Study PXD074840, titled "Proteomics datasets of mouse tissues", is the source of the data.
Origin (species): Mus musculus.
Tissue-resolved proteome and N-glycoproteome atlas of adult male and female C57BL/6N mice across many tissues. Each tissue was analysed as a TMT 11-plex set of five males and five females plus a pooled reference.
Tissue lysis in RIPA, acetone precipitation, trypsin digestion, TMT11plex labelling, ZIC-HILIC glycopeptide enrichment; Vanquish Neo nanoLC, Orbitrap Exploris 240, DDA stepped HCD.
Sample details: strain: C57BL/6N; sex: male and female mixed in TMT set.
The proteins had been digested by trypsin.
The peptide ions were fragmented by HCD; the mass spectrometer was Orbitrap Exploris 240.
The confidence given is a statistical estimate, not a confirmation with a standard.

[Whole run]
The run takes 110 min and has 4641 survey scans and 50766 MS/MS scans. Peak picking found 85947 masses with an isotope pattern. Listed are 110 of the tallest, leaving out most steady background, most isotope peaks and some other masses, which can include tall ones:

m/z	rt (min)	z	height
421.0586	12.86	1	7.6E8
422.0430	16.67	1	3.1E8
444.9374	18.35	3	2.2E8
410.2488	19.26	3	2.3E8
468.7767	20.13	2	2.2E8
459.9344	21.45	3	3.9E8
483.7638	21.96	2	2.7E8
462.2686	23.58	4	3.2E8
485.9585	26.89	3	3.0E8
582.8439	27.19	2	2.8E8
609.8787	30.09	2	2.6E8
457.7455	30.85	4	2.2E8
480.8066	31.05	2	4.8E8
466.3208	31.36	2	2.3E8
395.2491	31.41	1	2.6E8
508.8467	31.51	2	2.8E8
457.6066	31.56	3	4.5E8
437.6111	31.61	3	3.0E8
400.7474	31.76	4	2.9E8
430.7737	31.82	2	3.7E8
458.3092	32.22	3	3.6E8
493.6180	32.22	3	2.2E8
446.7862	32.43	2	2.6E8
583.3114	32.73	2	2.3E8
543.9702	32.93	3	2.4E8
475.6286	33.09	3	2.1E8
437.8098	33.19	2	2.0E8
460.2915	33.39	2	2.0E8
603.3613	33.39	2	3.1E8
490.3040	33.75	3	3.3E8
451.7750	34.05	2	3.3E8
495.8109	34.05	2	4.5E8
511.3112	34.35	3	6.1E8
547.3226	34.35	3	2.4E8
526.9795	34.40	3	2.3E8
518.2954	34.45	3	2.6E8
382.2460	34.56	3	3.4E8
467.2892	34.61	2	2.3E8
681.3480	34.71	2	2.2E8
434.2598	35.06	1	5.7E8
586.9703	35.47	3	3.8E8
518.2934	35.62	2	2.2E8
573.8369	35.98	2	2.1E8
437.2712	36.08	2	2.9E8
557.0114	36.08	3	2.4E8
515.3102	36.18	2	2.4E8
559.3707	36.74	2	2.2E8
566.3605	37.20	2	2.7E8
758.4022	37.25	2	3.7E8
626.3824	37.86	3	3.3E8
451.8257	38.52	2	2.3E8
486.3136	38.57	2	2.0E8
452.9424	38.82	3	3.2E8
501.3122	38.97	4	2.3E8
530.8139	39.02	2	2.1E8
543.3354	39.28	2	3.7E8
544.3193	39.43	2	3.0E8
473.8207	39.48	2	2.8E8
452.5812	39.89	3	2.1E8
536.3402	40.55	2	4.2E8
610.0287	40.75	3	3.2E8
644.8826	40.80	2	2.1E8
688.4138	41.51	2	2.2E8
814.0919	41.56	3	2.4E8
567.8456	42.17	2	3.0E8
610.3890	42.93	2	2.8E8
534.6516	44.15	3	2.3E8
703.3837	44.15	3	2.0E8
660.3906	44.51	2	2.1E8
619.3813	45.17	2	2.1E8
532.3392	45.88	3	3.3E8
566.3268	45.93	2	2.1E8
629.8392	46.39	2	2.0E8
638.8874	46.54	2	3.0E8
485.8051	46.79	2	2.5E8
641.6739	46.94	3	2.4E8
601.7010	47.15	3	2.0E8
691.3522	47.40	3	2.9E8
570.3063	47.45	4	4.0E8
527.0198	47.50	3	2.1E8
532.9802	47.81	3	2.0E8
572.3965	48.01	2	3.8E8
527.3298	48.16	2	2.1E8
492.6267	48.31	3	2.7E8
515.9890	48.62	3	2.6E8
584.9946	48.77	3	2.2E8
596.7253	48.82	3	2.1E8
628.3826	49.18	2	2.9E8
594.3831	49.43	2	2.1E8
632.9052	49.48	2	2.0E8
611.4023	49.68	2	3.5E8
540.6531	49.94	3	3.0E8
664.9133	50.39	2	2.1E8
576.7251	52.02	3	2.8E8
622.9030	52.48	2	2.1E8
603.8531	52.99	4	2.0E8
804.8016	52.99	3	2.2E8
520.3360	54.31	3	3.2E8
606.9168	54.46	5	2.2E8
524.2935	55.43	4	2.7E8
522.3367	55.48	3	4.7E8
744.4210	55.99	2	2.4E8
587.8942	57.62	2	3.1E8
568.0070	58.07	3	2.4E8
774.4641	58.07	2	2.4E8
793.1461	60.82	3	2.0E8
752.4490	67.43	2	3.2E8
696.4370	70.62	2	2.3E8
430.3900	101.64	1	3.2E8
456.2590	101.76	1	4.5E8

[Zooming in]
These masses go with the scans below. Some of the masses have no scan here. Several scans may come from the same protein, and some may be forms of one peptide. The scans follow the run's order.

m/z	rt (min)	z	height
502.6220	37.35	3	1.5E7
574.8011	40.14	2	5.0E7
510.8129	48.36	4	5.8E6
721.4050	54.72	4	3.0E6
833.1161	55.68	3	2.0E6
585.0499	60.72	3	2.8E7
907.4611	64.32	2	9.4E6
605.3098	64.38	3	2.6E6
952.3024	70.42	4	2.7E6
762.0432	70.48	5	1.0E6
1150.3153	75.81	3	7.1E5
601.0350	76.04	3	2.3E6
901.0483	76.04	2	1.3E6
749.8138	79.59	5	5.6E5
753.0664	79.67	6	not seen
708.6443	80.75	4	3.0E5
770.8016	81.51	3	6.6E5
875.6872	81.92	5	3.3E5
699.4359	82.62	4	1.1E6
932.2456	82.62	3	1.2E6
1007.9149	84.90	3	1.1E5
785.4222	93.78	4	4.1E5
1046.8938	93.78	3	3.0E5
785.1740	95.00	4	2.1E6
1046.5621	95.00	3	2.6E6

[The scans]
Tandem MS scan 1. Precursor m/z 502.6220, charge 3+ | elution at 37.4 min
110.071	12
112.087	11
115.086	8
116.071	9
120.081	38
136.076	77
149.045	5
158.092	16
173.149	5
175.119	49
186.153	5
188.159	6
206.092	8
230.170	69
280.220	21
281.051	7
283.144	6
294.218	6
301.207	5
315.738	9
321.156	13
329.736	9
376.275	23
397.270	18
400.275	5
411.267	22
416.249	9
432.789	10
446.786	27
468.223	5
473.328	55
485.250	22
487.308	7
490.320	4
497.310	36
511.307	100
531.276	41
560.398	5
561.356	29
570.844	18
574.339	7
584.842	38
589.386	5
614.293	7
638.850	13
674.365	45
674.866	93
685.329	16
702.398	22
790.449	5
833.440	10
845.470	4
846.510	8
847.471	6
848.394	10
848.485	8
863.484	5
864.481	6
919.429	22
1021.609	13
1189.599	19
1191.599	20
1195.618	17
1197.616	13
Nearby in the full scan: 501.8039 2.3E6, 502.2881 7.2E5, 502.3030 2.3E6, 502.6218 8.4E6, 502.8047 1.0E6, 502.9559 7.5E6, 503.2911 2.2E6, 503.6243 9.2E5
Possible sequences:
  [+229.1629]-K[+229.1629]AYAEFYR (99%)
Fragment annotation: 112.087: imm(R-NH3), 120.081: imm(F), 136.076: imm(Y), 158.092: y1-NH3, 175.119: y1, 230.170: intact tag, 294.218: b1^2, 321.156: y2-NH3, 329.736: b2^2, 411.267: b3^2, 446.786: b4^2, 468.223: y3-NH3, 485.250: y3, 511.307: b5^2, 584.842: b6^2, 614.293: y4, 685.329: y5, 848.394: y6, 919.429: y7, 1021.609: b5
Another precursor seems to contribute: [+229.1629]-AVSSQMIGQK[+229.1629] (3+), giving 376.275: y1, 400.275: b2, 487.308: b3, 561.356: y3, 574.339: b4, 702.398: b5, 833.440: b6

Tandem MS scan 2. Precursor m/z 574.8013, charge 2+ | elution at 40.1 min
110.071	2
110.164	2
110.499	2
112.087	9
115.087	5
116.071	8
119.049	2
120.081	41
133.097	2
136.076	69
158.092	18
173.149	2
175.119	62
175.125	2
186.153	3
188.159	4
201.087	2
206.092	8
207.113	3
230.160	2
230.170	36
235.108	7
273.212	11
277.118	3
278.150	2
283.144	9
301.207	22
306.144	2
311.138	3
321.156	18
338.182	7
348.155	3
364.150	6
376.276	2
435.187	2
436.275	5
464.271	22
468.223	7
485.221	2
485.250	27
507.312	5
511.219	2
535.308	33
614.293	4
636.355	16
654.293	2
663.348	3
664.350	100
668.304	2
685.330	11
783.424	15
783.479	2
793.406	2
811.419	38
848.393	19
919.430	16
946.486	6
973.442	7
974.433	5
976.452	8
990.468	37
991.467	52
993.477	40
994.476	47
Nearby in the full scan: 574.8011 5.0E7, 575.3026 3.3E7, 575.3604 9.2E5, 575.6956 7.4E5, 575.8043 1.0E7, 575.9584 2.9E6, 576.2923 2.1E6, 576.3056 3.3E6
Relative to scan 1, this peptide measures about 357.26 Da lighter. The peaks in common include that scan's y1, y3, y4, y5 and y6. Moved by the same mass: that scan's b5 to 664.350 (b4 here).
Possible sequences:
  [+229.1629]-AYAEFYR (99%)
Fragment annotation: 112.087: imm(R-NH3), 120.081: imm(F), 136.076: imm(Y), 158.092: y1-NH3, 175.119: y1, 201.087: internal-AE, 207.113: internal-YA-CO, 230.170: intact tag, 235.108: internal-YA, 273.212: a1, 277.118: internal-EF, 283.144: internal-FY-CO, 301.207: b1, 311.138: internal-FY, 321.156: y2-NH3, 338.182: y2, 348.155: internal-AEF, 364.150: internal-YAE, 436.275: a2, 464.271: b2, 468.223: y3-NH3, 485.250: y3, 507.312: a3, 511.219: internal-YAEF, 535.308: b3, 614.293: y4, 636.355: a4, 664.350: b4, 668.304: y5-NH3, 685.330: y5, 783.424: a5, 793.406: b5-H2O, 811.419: b5, 848.393: y6

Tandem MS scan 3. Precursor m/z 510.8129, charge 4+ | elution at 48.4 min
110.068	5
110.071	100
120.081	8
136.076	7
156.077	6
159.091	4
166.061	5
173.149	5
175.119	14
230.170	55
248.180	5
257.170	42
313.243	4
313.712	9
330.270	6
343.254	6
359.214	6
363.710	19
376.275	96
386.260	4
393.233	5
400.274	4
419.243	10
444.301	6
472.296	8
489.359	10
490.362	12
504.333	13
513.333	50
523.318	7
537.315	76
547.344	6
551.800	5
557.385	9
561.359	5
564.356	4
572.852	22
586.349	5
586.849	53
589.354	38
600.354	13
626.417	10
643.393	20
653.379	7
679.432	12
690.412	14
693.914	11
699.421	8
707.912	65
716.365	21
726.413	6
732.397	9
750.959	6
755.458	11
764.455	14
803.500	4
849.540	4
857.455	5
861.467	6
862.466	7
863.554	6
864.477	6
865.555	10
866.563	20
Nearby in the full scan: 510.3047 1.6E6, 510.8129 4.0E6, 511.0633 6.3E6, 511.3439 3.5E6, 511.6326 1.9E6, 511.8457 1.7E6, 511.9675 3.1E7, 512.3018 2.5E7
Possible sequences:
  [+229.1629]-ELEDK[+229.1629]VIELHK[+229.1629] (99%)
Fragment annotation: 110.071: imm(H), 230.170: intact tag, 257.170: y2^2, 313.712: y3^2, 359.214: b1, 376.275: y1, 444.301: a2, 472.296: b2, 513.333: y2, 537.315: b5^2, 586.849: b6^2, 626.417: y3, 643.393: b7^2, 707.912: b8^2, 716.365: b4, 755.458: y4, 764.455: b9^2

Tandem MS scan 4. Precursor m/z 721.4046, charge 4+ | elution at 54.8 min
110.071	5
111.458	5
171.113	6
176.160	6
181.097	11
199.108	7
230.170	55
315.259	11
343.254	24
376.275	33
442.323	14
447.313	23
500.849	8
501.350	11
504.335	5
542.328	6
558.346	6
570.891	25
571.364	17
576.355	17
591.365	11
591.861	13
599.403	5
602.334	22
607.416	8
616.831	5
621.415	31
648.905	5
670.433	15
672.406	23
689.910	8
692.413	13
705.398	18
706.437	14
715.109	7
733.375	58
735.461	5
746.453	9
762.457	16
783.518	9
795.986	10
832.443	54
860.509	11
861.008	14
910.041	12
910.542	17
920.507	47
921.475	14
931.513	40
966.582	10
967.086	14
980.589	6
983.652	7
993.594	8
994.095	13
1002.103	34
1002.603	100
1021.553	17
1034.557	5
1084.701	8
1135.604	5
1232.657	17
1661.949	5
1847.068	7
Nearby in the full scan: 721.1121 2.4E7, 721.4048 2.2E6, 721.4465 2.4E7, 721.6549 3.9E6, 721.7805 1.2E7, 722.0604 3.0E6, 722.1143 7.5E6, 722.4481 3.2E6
Possible sequences:
  [+229.1629]-RLVGQGATAVLLDVPDSEGEAQAK[+229.1629] (90%)
Fragment annotation: 230.170: intact tag, 376.275: y1, 447.313: y2, 542.328: b9^2, 558.346: y3-NH3, 591.861: b10^2, 762.457: b13^2, 860.509: b15^2, 861.008: b15^2 M+1
Another precursor seems to contribute: [+229.1629]-GESVMVVPTLSEEEAK[+229.1629] (3+), giving 576.355: y3, 602.334: b4, 705.398: y4, 733.375: b5, 832.443: b6, 921.475: y6, 931.513: b7, 1034.557: y7, 1135.604: y8, 1232.657: y9

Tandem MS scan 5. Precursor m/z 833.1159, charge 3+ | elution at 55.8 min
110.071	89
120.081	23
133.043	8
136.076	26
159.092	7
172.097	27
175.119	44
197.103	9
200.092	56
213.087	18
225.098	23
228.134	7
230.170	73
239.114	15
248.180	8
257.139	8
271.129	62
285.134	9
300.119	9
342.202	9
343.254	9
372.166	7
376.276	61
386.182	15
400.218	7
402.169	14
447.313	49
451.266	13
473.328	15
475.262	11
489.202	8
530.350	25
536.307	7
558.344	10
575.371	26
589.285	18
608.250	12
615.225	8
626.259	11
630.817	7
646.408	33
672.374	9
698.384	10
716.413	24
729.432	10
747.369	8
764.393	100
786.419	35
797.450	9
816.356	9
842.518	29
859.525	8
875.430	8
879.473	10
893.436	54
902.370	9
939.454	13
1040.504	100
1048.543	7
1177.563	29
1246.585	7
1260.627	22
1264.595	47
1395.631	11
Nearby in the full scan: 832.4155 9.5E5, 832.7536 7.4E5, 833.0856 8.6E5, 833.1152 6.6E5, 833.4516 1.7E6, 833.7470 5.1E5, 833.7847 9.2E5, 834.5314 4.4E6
Possible sequences:
  LVGQGATAVLLDVPDSEGEAQAK[+229.1629] (90%)
Fragment annotation: 230.170: intact tag, 376.276: y1, 447.313: y2, 558.344: y3-NH3, 575.371: y3, 630.817: y10^2, 646.408: y4, 698.384: b8, 797.450: b9, 1048.543: y8, 1260.627: y10

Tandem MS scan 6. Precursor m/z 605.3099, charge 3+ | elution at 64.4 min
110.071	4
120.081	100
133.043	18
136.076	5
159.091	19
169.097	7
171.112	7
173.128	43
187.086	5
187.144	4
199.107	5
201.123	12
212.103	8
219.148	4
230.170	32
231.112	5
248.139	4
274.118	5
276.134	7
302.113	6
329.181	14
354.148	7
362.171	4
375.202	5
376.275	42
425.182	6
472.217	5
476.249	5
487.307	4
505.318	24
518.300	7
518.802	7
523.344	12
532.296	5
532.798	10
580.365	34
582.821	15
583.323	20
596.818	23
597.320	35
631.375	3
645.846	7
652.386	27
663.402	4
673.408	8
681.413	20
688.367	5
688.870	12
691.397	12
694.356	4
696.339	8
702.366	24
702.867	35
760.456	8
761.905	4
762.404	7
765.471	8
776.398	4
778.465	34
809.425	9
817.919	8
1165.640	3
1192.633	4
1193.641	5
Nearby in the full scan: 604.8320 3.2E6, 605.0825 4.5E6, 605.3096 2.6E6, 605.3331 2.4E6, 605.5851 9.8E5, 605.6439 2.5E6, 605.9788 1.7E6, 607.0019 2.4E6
Possible sequences:
  SIQFVDWC[+57.0215]PTGFK[+229.1629] (99%)
Fragment annotation: 120.081: imm(F), 133.043: imm(C(cam)), 159.091: imm(W), 171.112: internal-PT-CO, 173.128: a2, 199.107: internal-PT, 201.123: b2, 230.170: intact tag, 248.139: internal-QF-CO, 274.118: internal-DW-CO, 276.134: internal-QF, 302.113: internal-DW, 329.181: b3, 362.171: internal-FVD, 375.202: internal-QFV, 376.275: y1, 476.249: b4, 523.344: y2, 580.365: y3, 663.402: y4-H2O, 681.413: y4, 760.456: y5-H2O, 778.465: y5

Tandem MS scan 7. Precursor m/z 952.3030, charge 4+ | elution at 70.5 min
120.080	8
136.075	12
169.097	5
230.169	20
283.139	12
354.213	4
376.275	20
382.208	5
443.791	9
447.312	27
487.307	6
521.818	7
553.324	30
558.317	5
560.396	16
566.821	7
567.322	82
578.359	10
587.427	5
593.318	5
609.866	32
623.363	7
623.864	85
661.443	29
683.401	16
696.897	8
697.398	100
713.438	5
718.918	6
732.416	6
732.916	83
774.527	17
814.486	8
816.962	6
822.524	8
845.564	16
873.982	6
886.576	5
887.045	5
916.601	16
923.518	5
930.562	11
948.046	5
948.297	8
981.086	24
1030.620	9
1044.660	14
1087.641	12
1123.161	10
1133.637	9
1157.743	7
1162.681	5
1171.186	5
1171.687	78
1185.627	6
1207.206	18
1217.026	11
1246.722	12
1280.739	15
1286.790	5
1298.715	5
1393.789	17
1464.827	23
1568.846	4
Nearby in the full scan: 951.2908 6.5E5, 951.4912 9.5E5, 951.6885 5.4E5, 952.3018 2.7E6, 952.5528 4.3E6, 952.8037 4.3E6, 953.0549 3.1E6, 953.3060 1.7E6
Possible sequences:
  [+229.1629]-K[+229.1629]LGESC[+57.0215]IFAPANVTSEK[+229.1629]EIQAALTLAK[+229.1629] (99%)
Fragment annotation: 120.080: imm(F), 169.097: internal-AP, 230.169: intact tag, 283.139: internal-PAN, 376.275: y1, 382.208: internal-PANV, 443.791: b4^2, 447.312: y2, 487.307: b5^2, 558.317: b6-H2O^2, 560.396: y3, 567.322: b6^2, 587.427: b1, 623.864: b7^2, 661.443: y4, 697.398: b8^2, 732.916: b9^2, 774.527: y5, 816.962: b11^2, 822.524: y11^2, 845.564: y6, 873.982: b12^2, 886.576: b4, 887.045: y12^2, 916.601: y7, 923.518: b13^2, 930.562: y13^2, 948.046: precursor-NH3^4, 948.297: precursor-NH3^4 M+1, 981.086: y14^2, 1030.620: y15^2, 1044.660: y8, 1087.641: y16^2, 1123.161: y17^2, 1133.637: b6, 1157.743: y9, 1162.681: y18-H2O^2, 1171.687: y18^2, 1207.206: y19^2, 1246.722: b7, 1280.739: y20^2, 1286.790: y10, 1393.789: b8, 1464.827: b9

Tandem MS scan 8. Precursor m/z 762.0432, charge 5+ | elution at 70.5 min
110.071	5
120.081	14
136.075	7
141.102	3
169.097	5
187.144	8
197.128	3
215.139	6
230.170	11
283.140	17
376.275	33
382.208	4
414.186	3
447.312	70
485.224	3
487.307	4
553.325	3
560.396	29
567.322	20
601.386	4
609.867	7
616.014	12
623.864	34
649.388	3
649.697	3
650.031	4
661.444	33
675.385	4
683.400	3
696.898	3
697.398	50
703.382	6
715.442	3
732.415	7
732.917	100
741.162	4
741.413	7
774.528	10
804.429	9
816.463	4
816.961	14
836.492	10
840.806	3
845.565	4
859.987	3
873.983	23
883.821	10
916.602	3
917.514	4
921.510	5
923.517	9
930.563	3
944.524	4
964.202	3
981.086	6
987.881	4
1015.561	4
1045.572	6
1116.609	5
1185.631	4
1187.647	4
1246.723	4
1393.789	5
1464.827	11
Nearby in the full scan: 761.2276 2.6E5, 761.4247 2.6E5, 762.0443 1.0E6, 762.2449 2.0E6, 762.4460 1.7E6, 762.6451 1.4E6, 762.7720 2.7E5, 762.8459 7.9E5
Same neutral mass as scan 7, at another charge and at about the same time. Recurring here: that scan's y2, y3, y4, y5, y6, y7, y13^2 and y14^2.
Possible sequences:
  [+229.1629]-K[+229.1629]LGESC[+57.0215]IFAPANVTSEK[+229.1629]EIQAALTLAK[+229.1629] (99%)
Fragment annotation: 120.081: imm(F), 141.102: internal-AP-CO, 169.097: internal-AP, 187.144: internal-LT-CO, 197.128: internal-LT-H2O, 215.139: internal-LT, 230.170: intact tag, 283.140: internal-PAN, 376.275: y1, 382.208: internal-PANV, 447.312: y2, 487.307: b5^2, 560.396: y3, 567.322: b6^2, 623.864: b7^2, 661.444: y4, 675.385: internal-TSEK[+229.1629], 697.398: b8^2, 703.382: internal-SEK[+229.1629]E, 732.917: b9^2, 774.528: y5, 816.961: b11^2, 840.806: b17^3, 845.565: y6, 873.983: b12^2, 883.821: b18^3, 916.602: y7, 921.510: b19^3, 923.517: b13^2, 930.563: y13^2, 964.202: b20^3, 981.086: y14^2, 987.881: b21^3, 1116.609: b6-NH3, 1246.723: b7, 1393.789: b8, 1464.827: b9

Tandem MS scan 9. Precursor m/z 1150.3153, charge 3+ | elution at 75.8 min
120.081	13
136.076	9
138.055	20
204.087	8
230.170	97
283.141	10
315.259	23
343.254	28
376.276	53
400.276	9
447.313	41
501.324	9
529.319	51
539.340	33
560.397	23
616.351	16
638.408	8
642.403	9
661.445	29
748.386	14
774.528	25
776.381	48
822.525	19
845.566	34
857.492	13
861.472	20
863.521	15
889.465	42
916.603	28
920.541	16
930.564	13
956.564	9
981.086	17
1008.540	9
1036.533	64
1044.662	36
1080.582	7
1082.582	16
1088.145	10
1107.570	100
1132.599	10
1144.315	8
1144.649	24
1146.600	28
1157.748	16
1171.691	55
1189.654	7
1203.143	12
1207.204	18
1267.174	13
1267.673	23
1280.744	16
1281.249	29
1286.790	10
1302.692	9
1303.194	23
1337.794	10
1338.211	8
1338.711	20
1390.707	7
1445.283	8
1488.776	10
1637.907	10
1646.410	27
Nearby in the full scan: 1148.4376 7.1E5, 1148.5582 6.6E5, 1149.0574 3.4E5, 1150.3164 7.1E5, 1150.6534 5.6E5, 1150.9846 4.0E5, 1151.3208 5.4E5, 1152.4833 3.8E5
Relative to scan 8, the neutral mass is about 357.26 Da lighter. Recurring here: that scan's y2, y3, y4, y5, y6, y7, y13^2 and y14^2. Moved by the same mass: that scan's b7 to 889.465 (b6 here), b8 to 1036.533 (b7 here), b9 to 1107.570 (b8 here).
Possible sequences:
  [+229.1629]-LGESC[+57.0215]IFAPANVTSEK[+229.1629]EIQAALTLAK[+229.1629] (99%)
Fragment annotation: 120.081: imm(F), 230.170: intact tag, 283.141: internal-PAN, 315.259: a1, 343.254: b1, 376.276: y1, 400.276: b2, 447.313: y2, 501.324: a3, 529.319: b3, 560.397: y3, 616.351: b4, 661.445: y4, 748.386: a5, 774.528: y5, 776.381: b5, 822.525: y11^2, 845.566: y6, 861.472: a6, 889.465: b6, 916.603: y7, 930.564: y13^2, 981.086: y14^2, 1008.540: a7, 1036.533: b7, 1044.662: y8, 1107.570: b8, 1144.315: precursor-H2O^3, 1144.649: precursor-NH3^3, 1146.600: b17^2, 1157.748: y9, 1171.691: y18^2, 1203.143: b18^2, 1207.204: y19^2, 1267.174: b19^2, 1267.673: b19^2 M+1, 1280.744: y20^2, 1281.249: y20^2 M+1, 1286.790: y10, 1302.692: b20^2, 1303.194: b20^2 M+1, 1338.211: b21^2, 1338.711: b21^2 M+1, 1445.283: b23^2, 1488.776: b12

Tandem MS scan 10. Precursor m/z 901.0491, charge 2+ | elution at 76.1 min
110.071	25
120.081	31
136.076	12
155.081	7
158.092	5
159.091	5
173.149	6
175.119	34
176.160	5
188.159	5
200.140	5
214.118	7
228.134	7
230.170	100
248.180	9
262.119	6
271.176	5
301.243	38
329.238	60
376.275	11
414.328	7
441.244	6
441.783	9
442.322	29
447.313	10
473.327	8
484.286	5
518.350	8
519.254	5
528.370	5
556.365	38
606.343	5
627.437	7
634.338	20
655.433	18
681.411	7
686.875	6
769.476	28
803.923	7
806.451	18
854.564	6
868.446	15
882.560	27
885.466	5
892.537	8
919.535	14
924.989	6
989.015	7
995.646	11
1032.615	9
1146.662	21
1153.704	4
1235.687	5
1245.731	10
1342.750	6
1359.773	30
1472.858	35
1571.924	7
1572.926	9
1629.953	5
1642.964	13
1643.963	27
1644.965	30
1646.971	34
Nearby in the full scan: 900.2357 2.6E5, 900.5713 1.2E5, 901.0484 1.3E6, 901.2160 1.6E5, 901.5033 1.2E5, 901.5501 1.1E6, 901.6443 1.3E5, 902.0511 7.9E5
Possible sequences:
  [+229.1629]-VINVNLIGTFNVIR (99%)
Fragment annotation: 120.081: imm(F), 158.092: y1-NH3, 175.119: y1, 200.140: internal-IN-CO, 214.118: internal-NV, 228.134: internal-IN, 230.170: intact tag, 262.119: internal-FN, 271.176: y2-NH3, 301.243: a1, 329.238: b1, 414.328: a2, 441.244: internal-INVN, 442.322: b2, 484.286: y4-NH3, 528.370: a3, 556.365: b3, 627.437: a4, 655.433: b4, 769.476: b5, 806.451: y7, 854.564: a6, 882.560: b6, 892.537: precursor-NH3^2, 919.535: y8, 995.646: b7, 1032.615: y9, 1146.662: y10, 1153.704: b9, 1245.731: y11, 1342.750: y12-NH3, 1359.773: y12, 1472.858: y13

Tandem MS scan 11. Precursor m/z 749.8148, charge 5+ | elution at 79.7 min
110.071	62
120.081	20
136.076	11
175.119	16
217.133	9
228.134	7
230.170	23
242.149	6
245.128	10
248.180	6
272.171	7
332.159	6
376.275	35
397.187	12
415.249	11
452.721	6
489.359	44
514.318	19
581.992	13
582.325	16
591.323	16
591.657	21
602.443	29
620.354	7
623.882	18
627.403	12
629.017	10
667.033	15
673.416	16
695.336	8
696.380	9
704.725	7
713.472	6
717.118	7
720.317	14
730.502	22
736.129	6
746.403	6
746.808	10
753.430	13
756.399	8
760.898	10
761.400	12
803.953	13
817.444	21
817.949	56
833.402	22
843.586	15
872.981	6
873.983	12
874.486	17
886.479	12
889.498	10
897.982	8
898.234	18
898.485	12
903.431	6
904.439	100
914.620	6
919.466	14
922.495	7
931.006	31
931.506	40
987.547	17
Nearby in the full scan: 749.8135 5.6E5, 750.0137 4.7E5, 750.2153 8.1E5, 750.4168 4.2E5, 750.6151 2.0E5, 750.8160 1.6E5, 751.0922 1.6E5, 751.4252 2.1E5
Possible sequences:
  [+229.1629]-GQVLFDK[+229.1629]VC[+57.0215]EHLNLLEK[+229.1629]DYFGLTYR (99%)
Fragment annotation: 110.071: imm(H), 120.081: imm(F), 136.076: imm(Y), 175.119: y1, 228.134: internal-QV, 230.170: intact tag, 415.249: b2, 514.318: b3, 591.323: b11^3, 591.657: b11^3 M+1, 623.882: b7^2, 627.403: b4, 629.017: b12^3, 667.033: b13^3, 673.416: b8^2, 696.380: y9^2, 704.725: b14^3, 713.472: internal-LLEK[+229.1629], 746.403: precursor-NH3^5, 753.430: b9^2, 756.399: y6, 760.898: y10^2, 761.400: y10^2 M+1, 817.444: y11^2, 817.949: b10^2, 873.983: y12^2, 874.486: y12^2 M+1, 886.479: b11^2, 889.498: b6, 919.466: y7, 922.495: y13-NH3^2, 931.006: y13^2, 931.506: y13^2 M+1, 987.547: y14^2
Another precursor seems to contribute: [+229.1629]-SC[+57.0215]ENLAPFSTALQLLK[+229.1629] (3+), giving 376.275: y1, 489.359: y2, 602.443: y3, 720.317: b4, 730.502: y4, 833.402: b5, 843.586: y5, 904.439: b6, 914.620: y6

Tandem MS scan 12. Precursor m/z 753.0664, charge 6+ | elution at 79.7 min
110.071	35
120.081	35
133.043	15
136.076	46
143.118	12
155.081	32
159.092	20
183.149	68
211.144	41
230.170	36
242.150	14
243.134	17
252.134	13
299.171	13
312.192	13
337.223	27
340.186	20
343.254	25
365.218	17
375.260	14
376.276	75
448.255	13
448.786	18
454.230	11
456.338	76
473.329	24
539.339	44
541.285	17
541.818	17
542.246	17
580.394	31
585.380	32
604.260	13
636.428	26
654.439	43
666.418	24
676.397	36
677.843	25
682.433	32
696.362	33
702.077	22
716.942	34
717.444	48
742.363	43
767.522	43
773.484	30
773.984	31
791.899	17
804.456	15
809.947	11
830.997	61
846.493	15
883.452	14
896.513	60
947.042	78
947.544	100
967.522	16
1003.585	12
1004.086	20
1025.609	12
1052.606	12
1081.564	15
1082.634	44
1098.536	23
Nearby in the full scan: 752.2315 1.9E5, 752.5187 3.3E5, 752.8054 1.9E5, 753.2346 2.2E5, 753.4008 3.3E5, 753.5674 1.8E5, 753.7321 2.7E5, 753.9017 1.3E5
Possible sequences:
  [+229.1629]-IIPTLEEGLQLPSPTATSQLPLESDAVEC[+57.0215]LNYQHYK[+229.1629] (90%)
Fragment annotation: 110.071: imm(H), 133.043: imm(C(cam)), 136.076: imm(Y), 230.170: intact tag, 299.171: internal-GLQ, 312.192: internal-IPT, 340.186: internal-PLE, 343.254: b1, 376.276: y1, 454.230: internal-PSPTA, 456.338: b2, 539.339: y2, 541.285: y6^2, 542.246: internal-PLESD, 636.428: b4-H2O, 654.439: b4, 676.397: y3, 677.843: y8^2, 742.363: y9^2, 767.522: b5, 791.899: y10^2, 804.456: y4, 967.522: y5, 1025.609: b7, 1081.564: y6, 1082.634: b8

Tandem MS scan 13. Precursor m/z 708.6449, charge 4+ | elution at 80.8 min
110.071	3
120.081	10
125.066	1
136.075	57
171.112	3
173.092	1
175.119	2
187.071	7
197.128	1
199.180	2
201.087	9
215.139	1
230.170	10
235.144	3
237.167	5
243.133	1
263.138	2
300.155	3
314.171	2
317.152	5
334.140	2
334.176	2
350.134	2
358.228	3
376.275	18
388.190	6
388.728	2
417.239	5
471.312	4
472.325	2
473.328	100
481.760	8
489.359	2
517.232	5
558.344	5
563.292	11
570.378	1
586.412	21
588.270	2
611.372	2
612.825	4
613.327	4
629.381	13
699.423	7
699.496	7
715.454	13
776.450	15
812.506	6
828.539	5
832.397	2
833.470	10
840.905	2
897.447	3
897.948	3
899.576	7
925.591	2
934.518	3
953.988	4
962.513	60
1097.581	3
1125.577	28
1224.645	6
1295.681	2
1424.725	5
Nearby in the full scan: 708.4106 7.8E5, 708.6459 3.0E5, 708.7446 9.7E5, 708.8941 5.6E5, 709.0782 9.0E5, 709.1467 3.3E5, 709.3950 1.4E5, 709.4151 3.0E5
Possible sequences:
  [+229.1629]-GLLGELILLQQQIQEHEEEARR (90%)
Fragment annotation: 110.071: imm(H), 175.119: y1, 230.170: intact tag, 570.378: b4, 699.423: b5, 812.506: b6, 832.397: y13-NH3^2, 840.905: y13^2, 897.447: y14^2, 897.948: y14^2 M+1, 925.591: b7, 953.988: y15^2
Another precursor seems to contribute: [+229.1629]-QLSAFGEYVAEILPK[+229.1629] (3+), giving 376.275: y1, 471.312: b2, 473.328: y2, 558.344: b3, 586.412: y3, 629.381: b4, 699.496: y4, 776.450: b5, 828.539: y5, 833.470: b6, 899.576: y6, 962.513: b7, 1125.577: b8, 1224.645: b9, 1295.681: b10, 1424.725: b11

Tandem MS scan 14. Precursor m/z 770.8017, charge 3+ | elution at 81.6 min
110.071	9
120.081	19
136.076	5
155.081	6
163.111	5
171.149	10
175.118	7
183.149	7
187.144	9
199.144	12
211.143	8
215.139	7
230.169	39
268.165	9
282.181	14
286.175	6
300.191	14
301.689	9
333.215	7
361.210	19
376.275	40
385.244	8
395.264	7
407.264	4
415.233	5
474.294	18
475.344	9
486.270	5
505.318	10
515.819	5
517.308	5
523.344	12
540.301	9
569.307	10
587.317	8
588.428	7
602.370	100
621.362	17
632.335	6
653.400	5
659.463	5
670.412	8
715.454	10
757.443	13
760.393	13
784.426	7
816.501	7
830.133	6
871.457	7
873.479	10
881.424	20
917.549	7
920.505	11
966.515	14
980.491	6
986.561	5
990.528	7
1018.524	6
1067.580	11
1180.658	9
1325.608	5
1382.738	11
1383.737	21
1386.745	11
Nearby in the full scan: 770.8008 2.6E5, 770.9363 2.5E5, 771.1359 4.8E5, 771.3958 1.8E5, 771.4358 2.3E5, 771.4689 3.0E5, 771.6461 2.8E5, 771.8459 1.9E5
Possible sequences:
  VVTIAPGLFATPLLTTLPEK[+229.1629] (90%)
Fragment annotation: 120.081: imm(F), 171.149: a2, 199.144: b2, 230.169: intact tag, 268.165: internal-PGL, 282.181: b3-H2O, 286.175: internal-TIA, 300.191: b3, 301.689: y3^2, 376.275: y1, 385.244: internal-VTIA, 395.264: b4-H2O, 415.233: internal-PGLF, 486.270: internal-PGLFA, 505.318: y2, 515.819: y7^2, 587.317: internal-PGLFAT, 602.370: y3, 715.454: y4, 816.501: y5, 917.549: y6

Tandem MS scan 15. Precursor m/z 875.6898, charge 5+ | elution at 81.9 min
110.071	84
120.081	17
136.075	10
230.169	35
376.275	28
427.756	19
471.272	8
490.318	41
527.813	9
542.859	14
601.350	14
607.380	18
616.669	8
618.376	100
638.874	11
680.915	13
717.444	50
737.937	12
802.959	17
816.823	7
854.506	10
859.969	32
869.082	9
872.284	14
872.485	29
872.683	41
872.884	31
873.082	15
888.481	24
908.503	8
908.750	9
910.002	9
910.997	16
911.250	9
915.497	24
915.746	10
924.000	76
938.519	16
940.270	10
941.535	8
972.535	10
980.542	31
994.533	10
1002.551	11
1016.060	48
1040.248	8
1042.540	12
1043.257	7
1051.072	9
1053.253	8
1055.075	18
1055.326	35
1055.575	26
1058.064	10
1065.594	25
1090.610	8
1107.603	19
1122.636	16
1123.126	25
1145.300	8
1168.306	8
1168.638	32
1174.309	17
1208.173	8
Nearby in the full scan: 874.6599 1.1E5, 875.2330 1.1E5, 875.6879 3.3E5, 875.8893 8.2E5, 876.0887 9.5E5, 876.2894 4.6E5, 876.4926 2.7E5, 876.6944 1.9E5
Possible sequences:
  [+229.1629]-AIEALK[+229.1629]EFNEDGALAVLQQFK[+229.1629]DSDLSHVQNK[+229.1629] (99%)
Fragment annotation: 110.071: imm(H), 120.081: imm(F), 230.169: intact tag, 376.275: y1, 427.756: y5^2, 471.272: y6^2, 490.318: y2, 527.813: y7^2, 542.859: b6^2, 601.350: y3-NH3, 607.380: b7^2, 618.376: y3, 680.915: b8^2, 717.444: y4, 737.937: b9^2, 854.506: y5, 859.969: b11^2, 872.284: precursor-NH3^5, 872.485: precursor-NH3^5 M+1, 872.683: precursor-NH3^5 M+2, 872.884: precursor-NH3^5 M+3, 888.481: b12^2, 924.000: b13^2, 938.519: y12^2, 941.535: y6, 980.542: b14^2, 1002.551: y13^2, 1016.060: b15^2, 1040.248: b22^3, 1058.064: y14-NH3^2, 1065.594: b16^2, 1107.603: b24^3, 1123.126: y15^2, 1145.300: b25^3, 1174.309: b26^3, 1208.173: y17^2

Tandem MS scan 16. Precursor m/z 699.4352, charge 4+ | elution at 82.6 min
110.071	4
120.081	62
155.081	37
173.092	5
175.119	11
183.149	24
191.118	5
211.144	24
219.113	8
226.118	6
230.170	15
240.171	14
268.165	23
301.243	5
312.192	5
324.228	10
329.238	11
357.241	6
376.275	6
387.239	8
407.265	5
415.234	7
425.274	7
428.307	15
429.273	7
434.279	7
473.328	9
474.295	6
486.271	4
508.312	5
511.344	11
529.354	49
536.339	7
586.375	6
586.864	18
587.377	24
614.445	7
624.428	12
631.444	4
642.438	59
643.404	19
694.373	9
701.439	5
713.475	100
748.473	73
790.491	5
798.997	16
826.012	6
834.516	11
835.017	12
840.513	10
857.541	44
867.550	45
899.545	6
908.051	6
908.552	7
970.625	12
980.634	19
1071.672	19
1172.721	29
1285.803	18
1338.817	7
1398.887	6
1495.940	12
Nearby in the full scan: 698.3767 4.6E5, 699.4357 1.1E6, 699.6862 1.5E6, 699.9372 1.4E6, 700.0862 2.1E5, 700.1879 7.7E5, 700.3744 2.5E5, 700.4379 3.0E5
Possible sequences:
  [+229.1629]-VVTIAPGLFATPLLTTLPEK[+229.1629]VR (99%)
Fragment annotation: 120.081: imm(F), 155.081: internal-PG, 173.092: internal-AT, 175.119: y1, 183.149: internal-PL-CO, 191.118: internal-FA-CO, 211.144: internal-PL, 219.113: internal-FA, 226.118: internal-APG, 230.170: intact tag, 268.165: internal-PGL, 301.243: a1, 312.192: internal-TPL, 324.228: internal-PLL, 329.238: b1, 415.234: internal-PGLF, 425.274: internal-TPLL, 428.307: b2, 429.273: y5^2, 486.271: internal-PGLFA, 511.344: b3-H2O, 529.354: b3, 536.339: y7^2, 586.375: internal-EK[+229.1629]V, 586.864: y8^2, 614.445: a4, 624.428: b4-H2O, 631.444: y3, 642.438: b4, 643.404: y9^2, 713.475: b5, 748.473: y11^2, 790.491: y12-NH3^2, 798.997: y12^2, 834.516: y13^2, 835.017: y13^2 M+1, 840.513: y5-NH3, 857.541: y5, 867.550: b7, 899.545: y14-NH3^2, 908.051: y14^2, 908.552: y14^2 M+1, 970.625: y6, 980.634: b8, 1071.672: y7, 1172.721: y8, 1285.803: y9, 1398.887: y10, 1495.940: y11

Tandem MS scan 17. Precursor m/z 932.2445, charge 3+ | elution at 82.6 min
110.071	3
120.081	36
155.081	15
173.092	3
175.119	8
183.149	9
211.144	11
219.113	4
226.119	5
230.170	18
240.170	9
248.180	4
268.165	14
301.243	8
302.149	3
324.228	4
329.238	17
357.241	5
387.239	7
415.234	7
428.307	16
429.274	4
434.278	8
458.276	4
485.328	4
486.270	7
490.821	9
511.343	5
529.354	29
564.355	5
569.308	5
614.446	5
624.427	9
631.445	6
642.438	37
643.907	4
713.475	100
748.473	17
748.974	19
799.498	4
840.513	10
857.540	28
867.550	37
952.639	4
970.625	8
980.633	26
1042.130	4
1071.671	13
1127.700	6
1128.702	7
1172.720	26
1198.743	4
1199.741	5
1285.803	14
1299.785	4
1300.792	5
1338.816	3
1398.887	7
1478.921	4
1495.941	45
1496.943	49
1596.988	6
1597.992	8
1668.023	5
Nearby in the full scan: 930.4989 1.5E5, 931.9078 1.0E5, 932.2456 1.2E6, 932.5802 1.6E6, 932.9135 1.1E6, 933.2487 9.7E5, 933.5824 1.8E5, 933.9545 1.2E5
Same neutral mass as scan 16, at another charge and at about the same time. Recurring here: that scan's y5^2, y6, y7, y8, y9, y10, y11 and y11^2.
Possible sequences:
  [+229.1629]-VVTIAPGLFATPLLTTLPEK[+229.1629]VR (99%)
Fragment annotation: 120.081: imm(F), 155.081: internal-PG, 173.092: internal-AT, 175.119: y1, 183.149: internal-PL-CO, 211.144: internal-PL, 219.113: internal-FA, 226.119: internal-APG, 230.170: intact tag, 268.165: internal-PGL, 301.243: a1, 324.228: internal-PLL, 329.238: b1, 415.234: internal-PGLF, 428.307: b2, 429.274: y5^2, 486.270: internal-PGLFA, 511.343: b3-H2O, 529.354: b3, 614.446: a4, 624.427: b4-H2O, 631.445: y3, 642.438: b4, 713.475: b5, 748.473: y11^2, 748.974: y11^2 M+1, 840.513: y5-NH3, 857.540: y5, 867.550: b7, 952.639: a8, 970.625: y6, 980.633: b8, 1071.671: y7, 1127.700: b9, 1128.702: b9 M+1, 1172.720: y8, 1198.743: b10, 1199.741: b10 M+1, 1285.803: y9, 1299.785: b11, 1300.792: b11 M+1, 1398.887: y10, 1478.921: y11-NH3, 1495.941: y11, 1496.943: y11 M+1, 1596.988: y12, 1597.992: y12 M+1, 1668.023: y13

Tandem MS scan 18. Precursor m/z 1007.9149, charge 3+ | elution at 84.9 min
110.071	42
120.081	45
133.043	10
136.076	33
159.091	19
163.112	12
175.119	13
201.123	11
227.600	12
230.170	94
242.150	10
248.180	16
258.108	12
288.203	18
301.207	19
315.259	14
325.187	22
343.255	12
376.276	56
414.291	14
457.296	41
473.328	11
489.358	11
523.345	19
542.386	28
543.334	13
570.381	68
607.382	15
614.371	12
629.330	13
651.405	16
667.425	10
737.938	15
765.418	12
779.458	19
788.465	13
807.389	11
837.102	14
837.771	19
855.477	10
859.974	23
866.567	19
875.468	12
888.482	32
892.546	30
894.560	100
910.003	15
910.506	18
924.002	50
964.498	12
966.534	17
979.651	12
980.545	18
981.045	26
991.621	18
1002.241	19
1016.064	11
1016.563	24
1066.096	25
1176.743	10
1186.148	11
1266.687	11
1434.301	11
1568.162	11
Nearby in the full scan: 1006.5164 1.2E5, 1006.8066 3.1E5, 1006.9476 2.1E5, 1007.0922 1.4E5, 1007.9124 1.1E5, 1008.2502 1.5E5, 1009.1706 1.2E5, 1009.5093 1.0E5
Against scan 15, this peptide measures about 1352.69 Da lighter. Recurring here: scan 15's b7^2, b9^2, b11^2, b12^2, b13^2, b14^2, b15^2 and y1.
Possible sequences:
  [+229.1629]-AIEALK[+229.1629]EFNEDGALAVLQQFK[+229.1629] (99%)
Fragment annotation: 120.081: imm(F), 230.170: intact tag, 242.150: internal-GAL, 301.207: b1, 376.276: y1, 414.291: b2, 523.345: y2, 542.386: internal-ALK[+229.1629], 543.334: b3, 607.382: b7^2, 614.371: b4, 651.405: y3, 737.938: b9^2, 779.458: y4, 859.974: b11^2, 888.482: b12^2, 892.546: y5, 924.002: b13^2, 980.545: b14^2, 981.045: b14^2 M+1, 991.621: y6, 1002.241: precursor-NH3^3, 1016.064: b15^2, 1016.563: b15^2 M+1

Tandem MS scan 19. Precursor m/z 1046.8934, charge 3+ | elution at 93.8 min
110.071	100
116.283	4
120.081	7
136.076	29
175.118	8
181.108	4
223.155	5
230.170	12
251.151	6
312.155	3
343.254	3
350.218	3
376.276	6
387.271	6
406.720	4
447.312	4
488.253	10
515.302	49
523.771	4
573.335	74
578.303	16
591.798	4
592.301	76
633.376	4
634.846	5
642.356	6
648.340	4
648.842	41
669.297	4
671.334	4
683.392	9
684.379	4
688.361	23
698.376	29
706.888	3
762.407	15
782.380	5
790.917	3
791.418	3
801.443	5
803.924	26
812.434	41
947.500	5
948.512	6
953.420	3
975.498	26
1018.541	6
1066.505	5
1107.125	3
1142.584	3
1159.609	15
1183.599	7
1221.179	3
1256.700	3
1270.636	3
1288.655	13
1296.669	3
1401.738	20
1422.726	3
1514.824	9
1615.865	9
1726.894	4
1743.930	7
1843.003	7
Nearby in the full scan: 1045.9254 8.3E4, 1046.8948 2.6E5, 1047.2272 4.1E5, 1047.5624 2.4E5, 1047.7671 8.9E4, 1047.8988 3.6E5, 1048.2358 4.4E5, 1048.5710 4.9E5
Possible sequences:
  [+229.1629]-LGDPAEYAHLVQTIIENPFLN[+0.9840]GEVIR (99%)
Fragment annotation: 110.071: imm(H), 120.081: imm(F), 136.076: imm(Y), 175.118: y1, 223.155: internal-HL-CO, 230.170: intact tag, 251.151: internal-HL, 343.254: b1, 350.218: internal-HLV, 387.271: y3, 515.302: b3, 573.335: y5, 592.301: b9^2, 648.842: b10^2, 669.297: internal-PAEYAH, 671.334: y6-NH3, 683.392: b5, 688.361: y6, 698.376: b11^2, 762.407: b12^2, 801.443: y7, 803.924: b13-H2O^2, 812.434: b6, 947.500: a7, 948.512: y8, 975.498: b7, 1142.584: y10-NH3, 1159.609: y10, 1183.599: b9, 1270.636: y11-H2O, 1288.655: y11, 1296.669: b10, 1401.738: y12, 1514.824: y13, 1615.865: y14, 1726.894: y15-NH3, 1743.930: y15, 1843.003: y16

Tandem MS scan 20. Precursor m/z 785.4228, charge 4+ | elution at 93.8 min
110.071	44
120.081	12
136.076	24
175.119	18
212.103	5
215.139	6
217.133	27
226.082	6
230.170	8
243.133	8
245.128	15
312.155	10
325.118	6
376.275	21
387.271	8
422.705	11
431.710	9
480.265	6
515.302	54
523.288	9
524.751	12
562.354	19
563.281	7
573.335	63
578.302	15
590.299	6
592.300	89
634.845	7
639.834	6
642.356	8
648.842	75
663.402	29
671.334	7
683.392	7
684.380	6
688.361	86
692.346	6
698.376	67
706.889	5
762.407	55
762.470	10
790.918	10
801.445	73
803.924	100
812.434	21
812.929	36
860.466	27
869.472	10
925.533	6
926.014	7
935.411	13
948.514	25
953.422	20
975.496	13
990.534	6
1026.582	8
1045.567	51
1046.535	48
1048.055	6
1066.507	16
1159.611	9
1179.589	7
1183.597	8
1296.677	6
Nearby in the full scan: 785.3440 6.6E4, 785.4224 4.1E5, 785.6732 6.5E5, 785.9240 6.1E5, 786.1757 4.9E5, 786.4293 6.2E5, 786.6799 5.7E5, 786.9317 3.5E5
The same neutral mass as scan 19, at another charge and at about the same time. Recurring here: scan 19's b12^2, y1, y3, y5, y6, y7, y8 and y10.
Possible sequences:
  [+229.1629]-LGDPAEYAHLVQTIIENPFLN[+0.9840]GEVIR (99%)
Fragment annotation: 110.071: imm(H), 120.081: imm(F), 136.076: imm(Y), 175.119: y1, 212.103: internal-NP, 215.139: internal-TI, 217.133: internal-PF-CO, 230.170: intact tag, 243.133: internal-IE, 245.128: internal-PF, 387.271: y3, 515.302: b3, 523.288: y9^2, 573.335: y5, 592.300: b9^2, 639.834: b10-H2O^2, 648.842: b10^2, 671.334: y6-NH3, 683.392: b5, 688.361: y6, 698.376: b11^2, 762.407: b12^2, 801.445: y7, 803.924: b13-H2O^2, 812.434: b6, 812.929: b13^2, 860.466: b14-H2O^2, 869.472: b14^2, 926.014: b15^2, 948.514: y8, 975.496: b7, 990.534: b16^2, 1045.567: y9, 1046.535: b8, 1159.611: y10, 1183.597: b9, 1296.677: b10

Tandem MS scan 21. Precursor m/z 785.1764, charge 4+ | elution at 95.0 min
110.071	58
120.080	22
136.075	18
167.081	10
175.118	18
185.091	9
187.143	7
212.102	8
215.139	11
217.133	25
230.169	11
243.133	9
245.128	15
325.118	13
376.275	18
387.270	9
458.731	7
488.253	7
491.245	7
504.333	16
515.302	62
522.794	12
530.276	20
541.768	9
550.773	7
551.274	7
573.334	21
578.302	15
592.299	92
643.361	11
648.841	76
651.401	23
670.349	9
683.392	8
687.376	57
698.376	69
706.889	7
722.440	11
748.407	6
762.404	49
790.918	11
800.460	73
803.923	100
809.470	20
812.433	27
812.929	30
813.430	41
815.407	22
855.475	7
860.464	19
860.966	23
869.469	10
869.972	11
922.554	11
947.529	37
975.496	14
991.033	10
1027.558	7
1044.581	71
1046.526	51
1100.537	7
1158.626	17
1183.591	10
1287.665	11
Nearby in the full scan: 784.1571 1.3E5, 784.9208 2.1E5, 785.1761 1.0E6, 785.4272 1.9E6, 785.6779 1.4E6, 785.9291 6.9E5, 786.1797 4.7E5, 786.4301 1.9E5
Relative to scan 19, the neutral mass is about 0.98 Da lighter. Recurring here: that scan's b9, b9^2, b10^2, b11^2, b12^2, y1, y3 and y5. Shifted by that mass: scan 19's y6 to 687.376, y7 to 800.460, y8 to 947.529, y10 to 1158.626, y11 to 1287.665.
Possible sequences:
  [+229.1629]-LGDPAEYAHLVQTIIENPFLNGEVIR (99%)
Fragment annotation: 110.071: imm(H), 120.080: imm(F), 136.075: imm(Y), 175.118: y1, 187.143: internal-TI-CO, 212.102: internal-NP, 215.139: internal-TI, 217.133: internal-PF-CO, 230.169: intact tag, 243.133: internal-IE, 245.128: internal-PF, 387.270: y3, 515.302: b3, 522.794: y9^2, 573.334: y5, 592.299: b9^2, 648.841: b10^2, 670.349: y6-NH3, 683.392: b5, 687.376: y6, 698.376: b11^2, 762.404: b12^2, 800.460: y7, 803.923: b13-H2O^2, 812.433: b6, 812.929: b13^2, 813.430: b13^2 M+1, 860.464: b14-H2O^2, 860.966: b14-H2O^2 M+1, 869.469: b14^2, 869.972: b14^2 M+1, 947.529: y8, 975.496: b7, 1027.558: y9-NH3, 1044.581: y9, 1046.526: b8, 1158.626: y10, 1183.591: b9, 1287.665: y11

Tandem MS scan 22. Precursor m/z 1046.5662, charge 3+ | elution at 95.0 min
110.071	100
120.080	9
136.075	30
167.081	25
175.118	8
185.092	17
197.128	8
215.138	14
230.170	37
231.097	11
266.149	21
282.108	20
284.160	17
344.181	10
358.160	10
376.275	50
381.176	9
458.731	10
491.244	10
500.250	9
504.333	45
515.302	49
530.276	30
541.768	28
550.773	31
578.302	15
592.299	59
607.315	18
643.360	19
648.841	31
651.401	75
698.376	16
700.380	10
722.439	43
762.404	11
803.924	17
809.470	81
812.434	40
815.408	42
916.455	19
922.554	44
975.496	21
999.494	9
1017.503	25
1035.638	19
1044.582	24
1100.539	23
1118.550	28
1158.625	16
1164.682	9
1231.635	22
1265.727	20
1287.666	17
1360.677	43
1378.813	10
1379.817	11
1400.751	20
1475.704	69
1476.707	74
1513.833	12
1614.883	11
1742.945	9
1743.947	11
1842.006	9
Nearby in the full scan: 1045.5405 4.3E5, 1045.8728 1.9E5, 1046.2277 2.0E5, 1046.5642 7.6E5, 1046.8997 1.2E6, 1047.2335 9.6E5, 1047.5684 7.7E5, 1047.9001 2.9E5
The same neutral mass as scan 21, at another charge and at about the same time. Recurring here: that scan's b9^2, b10^2, b11^2, b12^2, y1, y9, y10 and y11.
Possible sequences:
  [+229.1629]-LGDPAEYAHLVQTIIENPFLNGEVIR (99%)
Fragment annotation: 110.071: imm(H), 120.080: imm(F), 136.075: imm(Y), 175.118: y1, 230.170: intact tag, 515.302: b3, 592.299: b9^2, 648.841: b10^2, 698.376: b11^2, 762.404: b12^2, 803.924: b13-H2O^2, 812.434: b6, 975.496: b7, 1044.582: y9, 1158.625: y10, 1287.666: y11, 1400.751: y12, 1513.833: y13, 1614.883: y14, 1742.945: y15, 1743.947: y15 M+1, 1842.006: y16
Another precursor seems to contribute: [+229.1629]-GQDLGDTTTLEDPSVITEILSAFQK[+229.1629] (3+), giving 376.275: y1, 504.333: y2, 530.276: b3, 643.360: b4, 651.401: y3, 700.380: b5, 722.439: y4, 809.470: y5, 815.408: b6, 916.455: b7, 922.554: y6, 1017.503: b8, 1035.638: y7, 1118.550: b9, 1164.682: y8, 1231.635: b10, 1265.727: y9, 1360.677: b11, 1378.813: y10, 1475.704: b12

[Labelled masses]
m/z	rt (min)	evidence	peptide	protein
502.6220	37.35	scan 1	[+229.1629]-K[+229.1629]AYAEFYR	Cox6c
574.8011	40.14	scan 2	[+229.1629]-AYAEFYR	Cox6c
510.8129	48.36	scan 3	[+229.1629]-ELEDK[+229.1629]VIELHK[+229.1629]	Epb41l3
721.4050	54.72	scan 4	[+229.1629]-RLVGQGATAVLLDVPDSEGEAQAK[+229.1629]	a variant or close relative of Hsd17b10
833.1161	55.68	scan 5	LVGQGATAVLLDVPDSEGEAQAK[+229.1629]	a variant or close relative of Hsd17b10
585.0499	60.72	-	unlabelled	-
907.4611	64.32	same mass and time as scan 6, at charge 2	SIQFVDWC[+57.0215]PTGFK[+229.1629]	Tuba1b (or a close relative)
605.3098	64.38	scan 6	SIQFVDWC[+57.0215]PTGFK[+229.1629]	Tuba1b (or a close relative)
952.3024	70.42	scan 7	[+229.1629]-K[+229.1629]LGESC[+57.0215]IFAPANVTSEK[+229.1629]EIQAALTLAK[+229.1629]	Hsd17b10
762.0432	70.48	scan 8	[+229.1629]-K[+229.1629]LGESC[+57.0215]IFAPANVTSEK[+229.1629]EIQAALTLAK[+229.1629]	Hsd17b10
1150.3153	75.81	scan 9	[+229.1629]-LGESC[+57.0215]IFAPANVTSEK[+229.1629]EIQAALTLAK[+229.1629]	Hsd17b10
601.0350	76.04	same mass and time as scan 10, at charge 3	[+229.1629]-VINVNLIGTFNVIR	Hsd17b10
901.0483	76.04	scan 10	[+229.1629]-VINVNLIGTFNVIR	Hsd17b10
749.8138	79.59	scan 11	[+229.1629]-GQVLFDK[+229.1629]VC[+57.0215]EHLNLLEK[+229.1629]DYFGLTYR	Epb41l3
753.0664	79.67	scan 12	[+229.1629]-IIPTLEEGLQLPSPTATSQLPLESDAVEC[+57.0215]LNYQHYK[+229.1629]	Hnrnpk
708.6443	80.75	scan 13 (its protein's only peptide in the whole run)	[+229.1629]-GLLGELILLQQQIQEHEEEARR	Opa1 (rests on one peptide)
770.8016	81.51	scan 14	VVTIAPGLFATPLLTTLPEK[+229.1629]	Hsd17b10
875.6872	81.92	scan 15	[+229.1629]-AIEALK[+229.1629]EFNEDGALAVLQQFK[+229.1629]DSDLSHVQNK[+229.1629]	Syncrip
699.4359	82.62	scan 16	[+229.1629]-VVTIAPGLFATPLLTTLPEK[+229.1629]VR	Hsd17b10
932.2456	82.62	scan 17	[+229.1629]-VVTIAPGLFATPLLTTLPEK[+229.1629]VR	Hsd17b10
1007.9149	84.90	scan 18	[+229.1629]-AIEALK[+229.1629]EFNEDGALAVLQQFK[+229.1629]	Syncrip
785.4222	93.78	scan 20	[+229.1629]-LGDPAEYAHLVQTIIENPFLN[+0.9840]GEVIR	Hsd17b10
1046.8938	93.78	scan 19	[+229.1629]-LGDPAEYAHLVQTIIENPFLN[+0.9840]GEVIR	Hsd17b10
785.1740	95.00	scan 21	[+229.1629]-LGDPAEYAHLVQTIIENPFLNGEVIR	Hsd17b10
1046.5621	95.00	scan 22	[+229.1629]-LGDPAEYAHLVQTIIENPFLNGEVIR	Hsd17b10

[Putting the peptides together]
- Scans 1 and 2: 2 peptides of Cytochrome c oxidase subunit 6C (Cox6c, Q9CPQ1). These scans cover residues 48-55 of its 76 residues.
- Scans 3 and 11: 2 peptides of Band 4.1-like protein 3 (Epb41l3, Q9WV92). These scans cover residues 140-164 and 270-280 of its 929 residues.
- Scans 4, 5, 7, 8, 9, 10, 14, 16, 17, 19, 20, 21 and 22: 8 peptides of 3-hydroxyacyl-CoA dehydrogenase type-2 (Hsd17b10, O08756) or of its close relatives.
- Scans 15 and 18: 2 peptides of Heterogeneous nuclear ribonucleoprotein Q (Syncrip, Q7TMK9). These scans cover residues 61-91 of its 623 residues.